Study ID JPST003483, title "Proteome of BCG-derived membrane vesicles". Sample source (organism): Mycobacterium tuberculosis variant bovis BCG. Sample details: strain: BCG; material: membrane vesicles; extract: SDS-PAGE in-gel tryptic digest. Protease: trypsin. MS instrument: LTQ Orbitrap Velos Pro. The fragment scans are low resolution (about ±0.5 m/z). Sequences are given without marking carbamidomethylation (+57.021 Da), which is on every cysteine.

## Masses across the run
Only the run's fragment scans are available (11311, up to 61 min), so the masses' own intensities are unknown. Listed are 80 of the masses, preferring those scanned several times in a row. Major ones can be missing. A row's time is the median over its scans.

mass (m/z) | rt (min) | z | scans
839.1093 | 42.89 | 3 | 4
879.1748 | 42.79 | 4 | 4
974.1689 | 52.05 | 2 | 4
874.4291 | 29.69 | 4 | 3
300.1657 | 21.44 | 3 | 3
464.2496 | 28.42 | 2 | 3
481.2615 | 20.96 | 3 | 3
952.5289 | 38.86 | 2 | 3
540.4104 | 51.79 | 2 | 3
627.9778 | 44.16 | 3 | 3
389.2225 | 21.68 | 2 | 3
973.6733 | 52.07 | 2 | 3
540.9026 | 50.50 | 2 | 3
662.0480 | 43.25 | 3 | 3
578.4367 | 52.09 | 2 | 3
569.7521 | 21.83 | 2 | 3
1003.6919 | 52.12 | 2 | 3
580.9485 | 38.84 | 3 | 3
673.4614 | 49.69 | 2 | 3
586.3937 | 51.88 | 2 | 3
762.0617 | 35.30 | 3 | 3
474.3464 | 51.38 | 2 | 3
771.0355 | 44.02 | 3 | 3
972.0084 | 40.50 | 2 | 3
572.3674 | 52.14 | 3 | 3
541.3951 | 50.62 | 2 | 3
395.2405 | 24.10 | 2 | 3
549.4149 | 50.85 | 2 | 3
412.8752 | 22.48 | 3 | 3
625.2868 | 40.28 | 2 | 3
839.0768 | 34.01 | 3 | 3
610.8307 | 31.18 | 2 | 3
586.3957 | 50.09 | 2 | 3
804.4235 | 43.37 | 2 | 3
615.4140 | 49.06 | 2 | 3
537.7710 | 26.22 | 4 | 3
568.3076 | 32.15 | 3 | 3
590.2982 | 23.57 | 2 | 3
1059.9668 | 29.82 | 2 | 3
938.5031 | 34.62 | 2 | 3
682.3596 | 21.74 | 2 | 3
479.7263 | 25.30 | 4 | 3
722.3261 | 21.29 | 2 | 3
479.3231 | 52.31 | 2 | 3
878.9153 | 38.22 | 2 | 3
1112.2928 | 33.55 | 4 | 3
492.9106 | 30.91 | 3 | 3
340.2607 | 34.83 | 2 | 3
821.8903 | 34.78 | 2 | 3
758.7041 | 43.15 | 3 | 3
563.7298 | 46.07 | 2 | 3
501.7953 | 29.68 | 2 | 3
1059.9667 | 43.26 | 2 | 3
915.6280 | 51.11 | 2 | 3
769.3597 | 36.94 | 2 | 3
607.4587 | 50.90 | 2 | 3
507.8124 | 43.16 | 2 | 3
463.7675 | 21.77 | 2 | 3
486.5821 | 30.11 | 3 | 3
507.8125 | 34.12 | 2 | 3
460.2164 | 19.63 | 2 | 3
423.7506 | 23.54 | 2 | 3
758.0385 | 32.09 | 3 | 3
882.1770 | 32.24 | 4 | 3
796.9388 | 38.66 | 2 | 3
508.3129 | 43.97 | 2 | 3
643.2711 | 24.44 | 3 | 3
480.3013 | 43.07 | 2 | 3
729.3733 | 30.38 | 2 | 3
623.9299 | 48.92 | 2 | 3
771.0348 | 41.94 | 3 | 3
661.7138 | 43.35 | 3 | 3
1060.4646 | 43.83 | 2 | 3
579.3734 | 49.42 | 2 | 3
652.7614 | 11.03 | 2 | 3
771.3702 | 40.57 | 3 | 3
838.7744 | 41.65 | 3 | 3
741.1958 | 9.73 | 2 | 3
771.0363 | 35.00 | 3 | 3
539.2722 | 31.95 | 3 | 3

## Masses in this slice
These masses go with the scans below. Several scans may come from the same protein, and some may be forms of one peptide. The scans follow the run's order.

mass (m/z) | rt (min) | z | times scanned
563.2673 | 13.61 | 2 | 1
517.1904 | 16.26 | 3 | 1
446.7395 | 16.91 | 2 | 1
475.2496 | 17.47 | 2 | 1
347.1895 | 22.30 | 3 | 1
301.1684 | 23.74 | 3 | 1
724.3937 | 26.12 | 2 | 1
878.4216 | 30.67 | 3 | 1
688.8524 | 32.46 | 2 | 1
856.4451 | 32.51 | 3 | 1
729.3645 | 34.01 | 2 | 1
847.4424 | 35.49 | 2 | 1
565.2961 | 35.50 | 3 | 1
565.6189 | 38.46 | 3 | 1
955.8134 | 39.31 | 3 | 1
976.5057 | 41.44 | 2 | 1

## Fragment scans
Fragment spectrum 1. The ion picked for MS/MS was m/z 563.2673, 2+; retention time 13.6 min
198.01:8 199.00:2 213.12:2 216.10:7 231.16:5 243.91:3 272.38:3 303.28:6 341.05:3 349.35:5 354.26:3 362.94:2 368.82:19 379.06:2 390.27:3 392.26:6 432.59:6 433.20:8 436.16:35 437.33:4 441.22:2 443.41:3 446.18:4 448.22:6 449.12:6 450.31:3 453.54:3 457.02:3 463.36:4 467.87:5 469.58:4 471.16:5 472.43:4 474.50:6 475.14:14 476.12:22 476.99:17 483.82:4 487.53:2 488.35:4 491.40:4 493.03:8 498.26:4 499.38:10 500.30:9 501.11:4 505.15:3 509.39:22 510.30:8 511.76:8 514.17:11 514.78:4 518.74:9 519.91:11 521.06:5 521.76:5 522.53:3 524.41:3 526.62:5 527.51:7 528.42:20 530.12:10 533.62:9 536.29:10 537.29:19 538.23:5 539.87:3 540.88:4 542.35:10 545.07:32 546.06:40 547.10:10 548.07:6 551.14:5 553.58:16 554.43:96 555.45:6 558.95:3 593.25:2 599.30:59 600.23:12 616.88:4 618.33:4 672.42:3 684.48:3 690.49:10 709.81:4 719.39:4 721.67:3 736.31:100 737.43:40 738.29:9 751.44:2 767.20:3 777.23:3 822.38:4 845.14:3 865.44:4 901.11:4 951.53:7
Assigned peaks:
* 436.16 = y4
* 599.30 = y5
* 736.31 = y6
* 368.82 = y6++
* 519.91 = y9++
* 390.27 = b4
* 690.49 = b6
* 509.39 = b5-H2O
* 476.12 = y8++ or b9++
* 554.43 = precursor-H2O++
* 437.33 = y4 M+1
* 600.23 = y5 M+1
* 737.43 = y6 M+1
Candidate peptides:
#1 SSSKHYSSSR (very high)

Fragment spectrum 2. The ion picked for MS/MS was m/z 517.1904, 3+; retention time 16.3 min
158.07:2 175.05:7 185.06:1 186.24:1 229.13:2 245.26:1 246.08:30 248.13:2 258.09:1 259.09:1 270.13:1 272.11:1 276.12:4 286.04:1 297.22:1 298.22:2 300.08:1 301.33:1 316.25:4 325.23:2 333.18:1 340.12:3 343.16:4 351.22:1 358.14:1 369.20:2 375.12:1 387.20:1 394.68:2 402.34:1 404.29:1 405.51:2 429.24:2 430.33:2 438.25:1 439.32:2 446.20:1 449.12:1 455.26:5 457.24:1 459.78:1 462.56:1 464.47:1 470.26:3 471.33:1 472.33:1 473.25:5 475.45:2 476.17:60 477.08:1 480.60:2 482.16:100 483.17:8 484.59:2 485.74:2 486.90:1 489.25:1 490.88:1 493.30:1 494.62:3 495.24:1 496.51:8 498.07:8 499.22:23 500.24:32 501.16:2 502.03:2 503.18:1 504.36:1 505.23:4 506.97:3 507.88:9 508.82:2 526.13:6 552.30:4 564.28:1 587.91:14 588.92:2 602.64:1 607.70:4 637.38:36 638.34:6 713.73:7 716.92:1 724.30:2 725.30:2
Assigned peaks: no ion series assigned
Candidate peptides: no reliable match

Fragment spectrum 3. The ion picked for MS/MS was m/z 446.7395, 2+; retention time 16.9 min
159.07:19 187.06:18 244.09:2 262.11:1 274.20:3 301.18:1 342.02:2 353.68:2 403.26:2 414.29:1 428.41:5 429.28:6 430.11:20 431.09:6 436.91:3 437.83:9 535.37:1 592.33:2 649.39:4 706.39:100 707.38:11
Assigned peaks:
* 535.37 = y5
* 592.33 = y6
* 649.39 = y7
* 706.39 = y8
* 353.68 = y8++
* 187.06 = b2
* 244.09 = b3
* 301.18 = b4
* 159.07 = a2
* 437.83 = precursor-H2O++
* 707.38 = y8 M+1
Candidate peptides:
#1 SVGGGSSTIK (very high)

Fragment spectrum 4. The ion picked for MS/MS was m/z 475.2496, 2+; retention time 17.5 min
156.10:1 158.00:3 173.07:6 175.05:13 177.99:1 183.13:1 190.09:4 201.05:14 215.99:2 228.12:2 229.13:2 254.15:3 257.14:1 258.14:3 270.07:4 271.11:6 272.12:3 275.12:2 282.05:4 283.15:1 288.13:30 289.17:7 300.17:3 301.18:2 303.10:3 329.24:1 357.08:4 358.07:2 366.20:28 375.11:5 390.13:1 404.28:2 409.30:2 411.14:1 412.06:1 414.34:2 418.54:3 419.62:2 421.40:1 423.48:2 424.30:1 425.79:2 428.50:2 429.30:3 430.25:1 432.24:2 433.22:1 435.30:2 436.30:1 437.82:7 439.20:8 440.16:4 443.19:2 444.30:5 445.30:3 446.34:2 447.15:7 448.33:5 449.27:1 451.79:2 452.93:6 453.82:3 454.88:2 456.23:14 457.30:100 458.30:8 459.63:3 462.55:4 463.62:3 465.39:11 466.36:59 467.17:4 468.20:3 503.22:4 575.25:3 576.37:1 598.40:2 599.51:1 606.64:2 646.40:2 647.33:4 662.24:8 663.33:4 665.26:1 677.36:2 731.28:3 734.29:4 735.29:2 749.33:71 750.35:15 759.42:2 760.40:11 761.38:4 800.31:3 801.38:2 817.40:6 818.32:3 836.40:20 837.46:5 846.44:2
Assigned peaks:
* 190.09 = y3
* 303.10 = y4
* 447.15 = y6
* 575.25 = y7
* 662.24 = y8
* 749.33 = y9
* 836.40 = y10
* 201.05 = b2
* 288.13 = b3
* 375.11 = b4
* 503.22 = b5
* 647.33 = b7
* 760.40 = b8
* 817.40 = b9
* 731.28 = y9-H2O
* 366.20 = y9-H2O++
* 270.07 = b3-H2O
* 357.08 = b4-H2O
* 173.07 = a2
* 466.36 = precursor-H2O++
* 576.37 = y7 M+1
* 663.33 = y8 M+1
* 750.35 = y9 M+1
* 761.38 = b8 M+1
* 837.46 = y10 M+1
Candidate peptides:
#1 ISSSKGSLGGG (very high)

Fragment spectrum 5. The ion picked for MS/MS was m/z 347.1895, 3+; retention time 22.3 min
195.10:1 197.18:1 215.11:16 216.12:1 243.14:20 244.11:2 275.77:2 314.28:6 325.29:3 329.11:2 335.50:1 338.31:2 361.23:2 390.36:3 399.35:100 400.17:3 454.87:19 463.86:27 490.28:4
Assigned peaks:
* 490.28 = y4
* 314.28 = y5++
* 399.35 = y7++
* 463.86 = y8++
* 243.14 = b2
* 390.36 = y7-H2O++
* 454.87 = y8-H2O++
* 215.11 = a2
Candidate peptides:
#1 LELGHESVR (very high)

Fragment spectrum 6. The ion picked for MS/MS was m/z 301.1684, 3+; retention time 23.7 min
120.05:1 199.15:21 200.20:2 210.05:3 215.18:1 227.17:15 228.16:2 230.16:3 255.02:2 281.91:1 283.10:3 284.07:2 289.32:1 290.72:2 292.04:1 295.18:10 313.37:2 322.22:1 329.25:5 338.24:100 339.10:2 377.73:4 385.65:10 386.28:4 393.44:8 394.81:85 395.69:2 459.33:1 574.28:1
Assigned peaks:
* 230.16 = y3++
* 338.24 = y5++
* 394.81 = y6++
* 227.17 = b2
* 329.25 = y5-H2O++
* 385.65 = y6-H2O++
* 199.15 = a2
* 295.18 = precursor-H2O+++
Candidate peptides:
#1 ILTDHFR (very high)

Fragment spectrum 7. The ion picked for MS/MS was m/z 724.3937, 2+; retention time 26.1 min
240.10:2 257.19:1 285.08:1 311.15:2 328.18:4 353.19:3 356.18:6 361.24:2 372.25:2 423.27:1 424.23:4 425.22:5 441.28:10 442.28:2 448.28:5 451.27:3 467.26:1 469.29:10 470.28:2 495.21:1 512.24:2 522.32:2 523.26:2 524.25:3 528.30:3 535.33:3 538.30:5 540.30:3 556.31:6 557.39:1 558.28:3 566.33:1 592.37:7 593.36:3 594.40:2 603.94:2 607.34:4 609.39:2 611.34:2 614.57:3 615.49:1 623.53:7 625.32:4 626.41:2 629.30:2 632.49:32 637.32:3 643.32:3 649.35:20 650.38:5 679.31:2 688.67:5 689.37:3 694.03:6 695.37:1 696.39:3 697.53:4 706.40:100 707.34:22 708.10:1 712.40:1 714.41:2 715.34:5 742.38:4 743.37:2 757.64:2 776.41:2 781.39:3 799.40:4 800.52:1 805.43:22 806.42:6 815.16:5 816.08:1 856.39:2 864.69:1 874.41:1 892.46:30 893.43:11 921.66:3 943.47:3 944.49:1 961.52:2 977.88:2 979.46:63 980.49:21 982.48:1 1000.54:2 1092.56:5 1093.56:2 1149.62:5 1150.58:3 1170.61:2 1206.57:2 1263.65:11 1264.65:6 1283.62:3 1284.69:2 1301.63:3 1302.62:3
Against scan 3, the neutral mass is about 555.31 Da heavier. The peaks in common include that scan's y5, y6, y7 and y8. Moved by the same mass: scan 3's b2 to 742.38 (b9 here), b3 to 799.40 (b10 here).
Assigned peaks:
* 448.28 = y4
* 535.33 = y5
* 592.37 = y6
* 649.35 = y7
* 706.40 = y8
* 805.43 = y9
* 892.46 = y10
* 979.46 = y11
* 1092.56 = y12
* 1149.62 = y13
* 1263.65 = y15
* 632.49 = y15++
* 356.18 = b5
* 469.29 = b6
* 556.31 = b7
* 643.32 = b8
* 742.38 = b9
* 799.40 = b10
* 1000.54 = b13
* 1301.63 = b16
* 961.52 = y11-H2O
* 451.27 = b6-H2O
* 538.30 = b7-H2O
* 625.32 = b8-H2O
* 781.39 = b10-H2O
* 1283.62 = b16-H2O
* 328.18 = a5
* 441.28 = a6
* 528.30 = a7
* 715.34 = precursor-H2O++
* 470.28 = b6 M+1
* 557.39 = b7 M+1
* 593.36 = y6 M+1
* 626.41 = b8-H2O M+1
* 650.38 = y7 M+1
* 707.34 = y8 M+1
* 743.37 = b9 M+1
* 800.52 = b10 M+1
* 806.42 = y9 M+1
* 893.43 = y10 M+1
* 980.49 = y11 M+1
* 1093.56 = y12 M+1
* 1150.58 = y13 M+1
* 1264.65 = y15 M+1
* 1284.69 = b16-H2O M+1
* 1302.62 = b16 M+1
Candidate peptides:
#1 AIGGGLSSVGGGSSTIK (very high)

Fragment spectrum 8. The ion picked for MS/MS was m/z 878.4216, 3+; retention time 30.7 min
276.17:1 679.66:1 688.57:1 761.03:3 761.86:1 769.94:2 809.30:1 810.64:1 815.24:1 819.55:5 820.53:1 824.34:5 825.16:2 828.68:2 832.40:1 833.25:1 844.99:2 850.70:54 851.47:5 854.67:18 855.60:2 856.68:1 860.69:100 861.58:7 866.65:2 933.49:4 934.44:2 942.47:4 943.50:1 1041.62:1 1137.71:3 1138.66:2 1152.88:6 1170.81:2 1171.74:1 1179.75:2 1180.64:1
Assigned peaks: no ion series assigned
Candidate peptides: unidentified

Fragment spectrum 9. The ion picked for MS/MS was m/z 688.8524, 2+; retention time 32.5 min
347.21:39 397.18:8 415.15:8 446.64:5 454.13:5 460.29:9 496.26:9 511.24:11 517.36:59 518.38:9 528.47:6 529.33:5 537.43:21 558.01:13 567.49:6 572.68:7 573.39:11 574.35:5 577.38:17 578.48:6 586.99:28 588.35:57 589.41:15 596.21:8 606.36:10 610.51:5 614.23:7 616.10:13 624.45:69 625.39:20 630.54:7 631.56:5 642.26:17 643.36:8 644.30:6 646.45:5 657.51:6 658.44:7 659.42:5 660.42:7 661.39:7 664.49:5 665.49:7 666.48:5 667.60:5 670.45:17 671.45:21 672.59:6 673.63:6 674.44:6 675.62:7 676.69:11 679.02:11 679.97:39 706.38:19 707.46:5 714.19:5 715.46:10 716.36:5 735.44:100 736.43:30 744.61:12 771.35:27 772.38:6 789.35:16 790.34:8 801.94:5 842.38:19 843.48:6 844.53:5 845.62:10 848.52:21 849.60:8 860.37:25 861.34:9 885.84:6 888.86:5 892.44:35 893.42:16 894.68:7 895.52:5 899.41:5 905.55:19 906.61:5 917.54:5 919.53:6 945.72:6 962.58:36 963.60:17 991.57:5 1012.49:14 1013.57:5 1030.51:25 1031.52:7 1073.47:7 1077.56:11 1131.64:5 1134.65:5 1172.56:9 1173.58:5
Assigned peaks:
* 347.21 = y3
* 460.29 = y4
* 517.36 = y5
* 588.35 = y6
* 735.44 = y7
* 848.52 = y8
* 905.55 = y9
* 962.58 = y10
* 1077.56 = y11
* 1134.65 = y12
* 415.15 = b6
* 642.26 = b9
* 789.35 = b10
* 860.37 = b11
* 917.54 = b12
* 1030.51 = b13
* 1131.64 = b14
* 397.18 = b6-H2O
* 454.13 = b7-H2O
* 511.24 = b8-H2O
* 771.35 = b10-H2O
* 842.38 = b11-H2O
* 899.41 = b12-H2O
* 1012.49 = b13-H2O
* 679.97 = precursor-H2O++
* 518.38 = y5 M+1
* 589.41 = y6 M+1
* 643.36 = b9 M+1
* 736.43 = y7 M+1
* 772.38 = b10-H2O M+1
* 790.34 = b10 M+1
* 843.48 = b11-H2O M+1
* 849.60 = y8 M+1
* 861.34 = b11 M+1
* 906.61 = y9 M+1
* 963.60 = y10 M+1
* 1013.57 = b13-H2O M+1
* 1031.52 = b13 M+1
Candidate peptides:
#1 GAGGGDGGLFAGITAR (very high)

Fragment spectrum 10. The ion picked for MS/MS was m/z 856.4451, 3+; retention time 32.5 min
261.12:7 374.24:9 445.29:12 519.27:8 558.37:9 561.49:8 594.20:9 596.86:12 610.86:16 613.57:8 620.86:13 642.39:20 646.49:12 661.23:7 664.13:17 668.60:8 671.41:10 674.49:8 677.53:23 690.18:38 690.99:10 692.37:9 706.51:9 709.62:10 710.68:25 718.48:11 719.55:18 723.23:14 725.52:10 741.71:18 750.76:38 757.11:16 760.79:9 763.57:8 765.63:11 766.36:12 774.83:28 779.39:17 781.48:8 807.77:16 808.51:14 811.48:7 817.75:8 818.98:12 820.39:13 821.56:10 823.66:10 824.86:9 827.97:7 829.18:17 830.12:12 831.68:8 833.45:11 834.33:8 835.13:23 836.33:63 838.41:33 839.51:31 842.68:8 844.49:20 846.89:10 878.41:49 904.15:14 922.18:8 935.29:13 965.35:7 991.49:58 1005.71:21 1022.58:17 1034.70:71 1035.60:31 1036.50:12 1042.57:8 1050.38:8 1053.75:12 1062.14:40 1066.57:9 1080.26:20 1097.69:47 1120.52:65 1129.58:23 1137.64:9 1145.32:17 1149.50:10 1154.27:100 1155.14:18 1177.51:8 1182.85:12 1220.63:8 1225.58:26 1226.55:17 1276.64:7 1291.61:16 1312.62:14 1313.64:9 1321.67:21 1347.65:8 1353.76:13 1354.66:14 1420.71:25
Assigned peaks:
* 261.12 = y3
* 374.24 = y4
* 445.29 = y5
* 558.37 = y6
* 671.41 = y7
* 1042.57 = y10
* 1129.58 = y11
* 1276.64 = y12
* 1347.65 = y13
* 674.49 = y13++
* 766.36 = y15++
* 965.35 = b9
* 1149.50 = b11
* 1220.63 = b12
* 610.86 = b12++
* 1291.61 = b13
* 646.49 = b13++
* 763.57 = b15++
* 820.39 = b16++
* 1005.71 = b19++
* 1062.14 = b20++
* 1097.69 = b21++
* 1154.27 = b22++
* 1182.85 = b23++
* 811.48 = b16-H2O++
Candidate peptides:
#1 AVPREPDEAALAAM[+15.9949]SNQELLALGGK (very high)

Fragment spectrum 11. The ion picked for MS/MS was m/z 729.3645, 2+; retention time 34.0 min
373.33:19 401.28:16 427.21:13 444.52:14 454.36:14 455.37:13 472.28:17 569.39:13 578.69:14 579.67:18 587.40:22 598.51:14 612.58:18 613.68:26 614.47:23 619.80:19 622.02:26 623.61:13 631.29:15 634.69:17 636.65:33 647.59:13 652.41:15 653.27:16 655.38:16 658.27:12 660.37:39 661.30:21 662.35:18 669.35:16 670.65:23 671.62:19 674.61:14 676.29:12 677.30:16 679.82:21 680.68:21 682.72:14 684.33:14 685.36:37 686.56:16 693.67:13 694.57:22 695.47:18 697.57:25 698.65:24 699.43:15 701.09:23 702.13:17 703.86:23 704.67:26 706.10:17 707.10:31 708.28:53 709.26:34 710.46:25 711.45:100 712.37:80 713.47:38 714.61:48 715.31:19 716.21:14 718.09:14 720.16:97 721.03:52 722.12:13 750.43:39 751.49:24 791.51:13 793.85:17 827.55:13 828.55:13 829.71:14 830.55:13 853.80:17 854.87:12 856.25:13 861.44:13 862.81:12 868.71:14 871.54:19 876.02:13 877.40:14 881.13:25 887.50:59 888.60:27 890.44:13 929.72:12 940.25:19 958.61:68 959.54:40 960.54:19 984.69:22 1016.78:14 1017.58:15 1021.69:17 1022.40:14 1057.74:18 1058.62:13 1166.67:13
Assigned peaks: no ion series assigned
Candidate peptides: unknown

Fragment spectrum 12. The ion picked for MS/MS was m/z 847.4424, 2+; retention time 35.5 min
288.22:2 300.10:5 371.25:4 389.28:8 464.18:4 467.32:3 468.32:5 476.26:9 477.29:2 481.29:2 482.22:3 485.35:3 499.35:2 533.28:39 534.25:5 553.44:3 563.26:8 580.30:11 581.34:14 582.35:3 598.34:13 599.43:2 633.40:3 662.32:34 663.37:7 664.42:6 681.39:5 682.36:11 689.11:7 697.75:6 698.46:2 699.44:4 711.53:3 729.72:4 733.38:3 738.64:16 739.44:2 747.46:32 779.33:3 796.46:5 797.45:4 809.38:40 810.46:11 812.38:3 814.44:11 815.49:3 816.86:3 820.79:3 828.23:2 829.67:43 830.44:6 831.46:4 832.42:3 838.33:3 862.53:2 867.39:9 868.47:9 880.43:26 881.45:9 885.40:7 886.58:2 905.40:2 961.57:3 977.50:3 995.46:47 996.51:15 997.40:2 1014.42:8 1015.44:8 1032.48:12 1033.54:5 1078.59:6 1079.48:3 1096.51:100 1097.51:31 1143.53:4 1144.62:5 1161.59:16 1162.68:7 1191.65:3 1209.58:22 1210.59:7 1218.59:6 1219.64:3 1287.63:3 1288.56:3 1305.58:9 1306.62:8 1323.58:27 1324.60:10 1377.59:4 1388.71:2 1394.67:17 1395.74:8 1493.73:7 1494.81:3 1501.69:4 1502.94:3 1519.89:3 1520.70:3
Assigned peaks:
* 288.22 = y2
* 389.28 = y3
* 476.26 = y4
* 533.28 = y5
* 662.32 = y6
* 809.38 = y7
* 880.43 = y8
* 995.46 = y9
* 1096.51 = y10
* 1209.58 = y11
* 1323.58 = y12
* 1394.67 = y13
* 1493.73 = y14
* 747.46 = y14++
* 300.10 = b3
* 485.35 = b5
* 598.34 = b6
* 699.44 = b7
* 814.44 = b8
* 885.40 = b9
* 1032.48 = b10
* 1161.59 = b11
* 1218.59 = b12
* 1305.58 = b13
* 1519.89 = b15
* 977.50 = y9-H2O
* 1078.59 = y10-H2O
* 1191.65 = y11-H2O
* 1377.59 = y13-NH3
* 467.32 = b5-H2O
* 468.32 = b5-NH3
* 580.30 = b6-H2O
* 581.34 = b6-NH3
* 681.39 = b7-H2O
* 682.36 = b7-NH3
* 796.46 = b8-H2O
* 867.39 = b9-H2O
* 868.47 = b9-NH3
* 1014.42 = b10-H2O
* 1143.53 = b11-H2O
* 1144.62 = b11-NH3
* 1287.63 = b13-H2O
* 1388.71 = b14-H2O
* 1501.69 = b15-H2O
* 477.29 = y4 M+1
* 534.25 = y5 M+1
* 582.35 = b6-NH3 M+1
* 599.43 = b6 M+1
* 663.37 = y6 M+1
* 810.46 = y7 M+1
* 815.49 = b8 M+1
* 881.45 = y8 M+1
* 886.58 = b9 M+1
* 996.51 = y9 M+1
* 1033.54 = b10 M+1
* 1097.51 = y10 M+1
* 1162.68 = b11 M+1
* 1210.59 = y11 M+1
* 1219.64 = b12 M+1
* 1324.60 = y12 M+1
* 1395.74 = y13 M+1
* 1494.81 = y14 M+1
* 1520.70 = b15 M+1
Candidate peptides:
#1 TVVANLTDAFEGSTIR (very high)

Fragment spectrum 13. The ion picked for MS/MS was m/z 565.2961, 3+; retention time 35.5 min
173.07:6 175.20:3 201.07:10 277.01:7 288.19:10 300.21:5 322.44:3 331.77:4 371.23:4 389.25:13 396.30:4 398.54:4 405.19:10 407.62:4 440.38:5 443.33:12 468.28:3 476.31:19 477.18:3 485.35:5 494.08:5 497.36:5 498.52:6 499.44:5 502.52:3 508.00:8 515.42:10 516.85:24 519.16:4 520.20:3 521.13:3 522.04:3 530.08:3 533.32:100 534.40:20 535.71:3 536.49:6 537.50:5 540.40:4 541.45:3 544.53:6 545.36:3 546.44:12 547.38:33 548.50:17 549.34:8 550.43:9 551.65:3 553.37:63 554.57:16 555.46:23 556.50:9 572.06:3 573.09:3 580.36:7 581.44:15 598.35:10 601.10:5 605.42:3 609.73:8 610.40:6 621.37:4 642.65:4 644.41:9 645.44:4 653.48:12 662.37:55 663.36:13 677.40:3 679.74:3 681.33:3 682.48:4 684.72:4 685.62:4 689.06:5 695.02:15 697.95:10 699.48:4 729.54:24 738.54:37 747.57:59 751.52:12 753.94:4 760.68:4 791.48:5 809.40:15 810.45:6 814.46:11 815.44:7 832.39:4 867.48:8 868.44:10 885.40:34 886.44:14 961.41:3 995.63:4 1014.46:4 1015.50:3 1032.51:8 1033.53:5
Same neutral mass as scan 12, in a different charge state and at about the same time. The peaks in common include scan 12's b10, y2, y3, y4, y5, y6, y7 and y14++.
Assigned peaks:
* 175.20 = y1
* 288.19 = y2
* 389.25 = y3
* 476.31 = y4
* 533.32 = y5
* 662.37 = y6
* 809.40 = y7
* 405.19 = y7++
* 605.42 = y11++
* 697.95 = y13++
* 747.57 = y14++
* 201.07 = b2
* 300.21 = b3
* 485.35 = b5
* 598.35 = b6
* 699.48 = b7
* 814.46 = b8
* 885.40 = b9
* 443.33 = b9++
* 1032.51 = b10
* 516.85 = b10++
* 738.54 = y14-H2O++
* 468.28 = b5-NH3
* 580.36 = b6-H2O
* 867.48 = b9-H2O
* 868.44 = b9-NH3
* 695.02 = b14-H2O++
* 751.52 = b15-H2O++
* 581.44 = b11++ or b6-NH3
* 644.41 = b13-H2O++ or y6-H2O
* 653.48 = b13++ or y12-H2O++
* 477.18 = y4 M+1
* 534.40 = y5 M+1
* 663.36 = y6 M+1
* 810.45 = y7 M+1
* 815.44 = b8 M+1
* 886.44 = b9 M+1
* 1033.53 = b10 M+1
Candidate peptides:
#1 TVVANLTDAFEGSTIR (very high)

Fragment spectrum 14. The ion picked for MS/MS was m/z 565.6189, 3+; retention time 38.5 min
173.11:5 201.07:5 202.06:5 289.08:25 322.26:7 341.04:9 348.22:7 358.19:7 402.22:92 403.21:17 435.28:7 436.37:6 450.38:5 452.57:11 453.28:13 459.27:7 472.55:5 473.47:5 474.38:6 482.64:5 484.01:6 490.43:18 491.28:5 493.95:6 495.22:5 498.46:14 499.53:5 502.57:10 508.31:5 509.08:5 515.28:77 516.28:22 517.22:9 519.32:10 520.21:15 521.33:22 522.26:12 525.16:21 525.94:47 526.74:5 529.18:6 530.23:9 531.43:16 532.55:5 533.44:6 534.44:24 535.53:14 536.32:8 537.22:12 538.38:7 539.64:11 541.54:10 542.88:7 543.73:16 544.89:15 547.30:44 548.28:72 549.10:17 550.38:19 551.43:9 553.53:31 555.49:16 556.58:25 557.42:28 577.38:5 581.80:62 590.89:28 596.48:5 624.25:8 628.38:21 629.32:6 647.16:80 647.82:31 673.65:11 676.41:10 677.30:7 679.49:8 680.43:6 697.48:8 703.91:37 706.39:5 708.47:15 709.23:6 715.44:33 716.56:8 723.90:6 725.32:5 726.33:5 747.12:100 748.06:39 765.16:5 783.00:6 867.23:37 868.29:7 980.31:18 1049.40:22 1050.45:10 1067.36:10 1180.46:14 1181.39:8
Assigned peaks:
* 402.22 = y4
* 515.28 = y5
* 628.38 = y6
* 533.44 = y10++
* 201.07 = b2
* 474.38 = b5
* 435.28 = b8++
* 1067.36 = b10
* 534.44 = b10++
* 1180.46 = b11
* 590.89 = b11++
* 725.32 = b14++
* 1049.40 = b10-H2O
* 581.80 = b11-H2O++
* 173.11 = a2
* 647.16 = y12++ or b12++
* 516.28 = y5 M+1
* 629.32 = y6 M+1
* 1050.45 = b10-H2O M+1
* 1181.39 = b11 M+1
Candidate peptides:
#1 SLAMARADVVLLVGAR with an iron(III) ion in place of three protons (+52.911 Da) (unlocalised) (high)

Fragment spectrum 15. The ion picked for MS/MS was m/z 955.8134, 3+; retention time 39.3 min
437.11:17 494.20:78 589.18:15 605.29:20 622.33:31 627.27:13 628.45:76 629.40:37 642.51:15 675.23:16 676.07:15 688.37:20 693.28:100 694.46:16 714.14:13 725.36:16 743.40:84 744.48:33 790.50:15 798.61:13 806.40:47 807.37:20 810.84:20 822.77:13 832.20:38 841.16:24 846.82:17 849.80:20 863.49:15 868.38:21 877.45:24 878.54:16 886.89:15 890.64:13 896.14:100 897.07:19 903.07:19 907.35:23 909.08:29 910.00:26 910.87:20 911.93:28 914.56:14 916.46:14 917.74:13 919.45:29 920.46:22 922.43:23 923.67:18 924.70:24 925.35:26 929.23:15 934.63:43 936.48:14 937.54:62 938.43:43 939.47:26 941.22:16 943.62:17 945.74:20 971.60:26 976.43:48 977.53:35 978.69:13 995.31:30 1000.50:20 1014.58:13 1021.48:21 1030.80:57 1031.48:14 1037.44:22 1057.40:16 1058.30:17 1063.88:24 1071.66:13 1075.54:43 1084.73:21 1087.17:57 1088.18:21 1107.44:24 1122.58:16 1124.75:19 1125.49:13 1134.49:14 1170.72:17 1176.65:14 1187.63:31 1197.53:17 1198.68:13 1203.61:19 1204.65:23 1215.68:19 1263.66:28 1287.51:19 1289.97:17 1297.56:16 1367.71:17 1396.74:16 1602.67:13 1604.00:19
Assigned peaks:
* 437.11 = y3
* 494.20 = y4
* 919.45 = y8
* 1176.65 = y10
* 1263.66 = y11
* 832.20 = y16++
* 896.14 = y17++
* 945.74 = y18++
* 995.31 = y19++
* 877.45 = b8
* 976.43 = b9
* 1075.54 = b10
* 1203.61 = b11
* 688.37 = b13++
* 605.29 = y5-NH3
* 1031.48 = y9-NH3
* 743.40 = b15-H2O++
* 622.33 = y5 or b5
* 675.23 = b6-H2O or y6-H2O
* 693.28 = y6 or b6
* 806.40 = y7 or b7
* 1021.48 = b20-H2O++ or y20-H2O++
* 1030.80 = y20++ or b20++
* 1087.17 = y21++ or b21++
* 1122.58 = y22++ or b22++
* 878.54 = b8 M+1
* 920.46 = y8 M+1
* 977.53 = b9 M+1
Candidate peptides:
#1 YLDTEAIAVVQGDGAVSQELIAQGFDR (high)

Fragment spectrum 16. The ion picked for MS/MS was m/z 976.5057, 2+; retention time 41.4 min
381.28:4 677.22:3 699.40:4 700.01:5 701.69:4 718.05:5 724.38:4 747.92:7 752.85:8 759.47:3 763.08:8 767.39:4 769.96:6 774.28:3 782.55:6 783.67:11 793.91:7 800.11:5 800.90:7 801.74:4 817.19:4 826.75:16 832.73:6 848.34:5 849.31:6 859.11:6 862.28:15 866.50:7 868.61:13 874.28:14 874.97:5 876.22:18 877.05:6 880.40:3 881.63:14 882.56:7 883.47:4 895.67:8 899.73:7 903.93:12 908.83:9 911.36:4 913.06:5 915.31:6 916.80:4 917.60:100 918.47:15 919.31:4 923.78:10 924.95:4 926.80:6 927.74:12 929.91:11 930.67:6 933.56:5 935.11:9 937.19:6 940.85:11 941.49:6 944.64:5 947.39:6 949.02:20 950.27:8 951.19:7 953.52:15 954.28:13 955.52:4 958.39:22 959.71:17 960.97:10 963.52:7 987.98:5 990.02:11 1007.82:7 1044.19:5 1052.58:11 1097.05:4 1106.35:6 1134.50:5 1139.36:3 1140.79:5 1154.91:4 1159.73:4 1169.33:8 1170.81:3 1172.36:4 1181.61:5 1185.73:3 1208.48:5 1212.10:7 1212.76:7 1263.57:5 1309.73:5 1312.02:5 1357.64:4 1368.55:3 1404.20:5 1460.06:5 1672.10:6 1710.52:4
Assigned peaks: no ion series assigned
Candidate peptides: not identified

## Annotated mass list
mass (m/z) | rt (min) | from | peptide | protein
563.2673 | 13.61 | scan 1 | SSSKHYSSSR | KRT10 of Homo sapiens (or a close relative), a contaminant
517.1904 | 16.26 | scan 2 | unknown | -
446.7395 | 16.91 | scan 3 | SVGGGSSTIK | KRT6A of Homo sapiens (or a close relative), a contaminant
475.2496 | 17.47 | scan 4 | ISSSKGSLGGG | KRT10 of Homo sapiens (or a close relative), a contaminant
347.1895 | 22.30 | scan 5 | LELGHESVR | atpFH
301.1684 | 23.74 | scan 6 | ILTDHFR | pnp
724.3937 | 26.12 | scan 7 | AIGGGLSSVGGGSSTIK | KRT6A of Homo sapiens (or a close relative), a contaminant
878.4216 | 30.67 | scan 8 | unknown | -
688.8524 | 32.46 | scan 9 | GAGGGDGGLFAGITAR | Fructose-bisphosphate aldolase (A0A045INX9)
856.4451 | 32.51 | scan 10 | AVPREPDEAALAAM[+15.9949]SNQELLALGGK | qcrA
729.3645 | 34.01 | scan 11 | unknown | -
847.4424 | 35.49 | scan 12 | TVVANLTDAFEGSTIR | qcrA
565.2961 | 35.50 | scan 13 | TVVANLTDAFEGSTIR | qcrA
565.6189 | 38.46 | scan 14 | SLAMARADVVLLVGAR, carrying an iron(III) ion in place of three protons (+52.911 Da) at an undetermined site | oxcA
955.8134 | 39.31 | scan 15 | YLDTEAIAVVQGDGAVSQELIAQGFDR | calB
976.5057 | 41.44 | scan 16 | unknown | -

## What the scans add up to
- Scans 1 and 4: 2 peptides of Keratin, type I cytoskeletal 10 (KRT10, P13645, Homo sapiens), a common contaminant. These scans cover residues 6-15 and 36-46 of its 584 residues.
- Scans 3 and 7: 2 peptides of Keratin, type II cytoskeletal 6A (KRT6A, P02538, Homo sapiens), a common contaminant. These scans cover residues 534-550 of its 564 residues.
- Scans 10, 12 and 13: 2 peptides of Cytochrome bc1 complex Rieske iron-sulfur subunit (qcrA, P9WH23). These scans cover residues 44-68 and 183-198 of its 429 residues.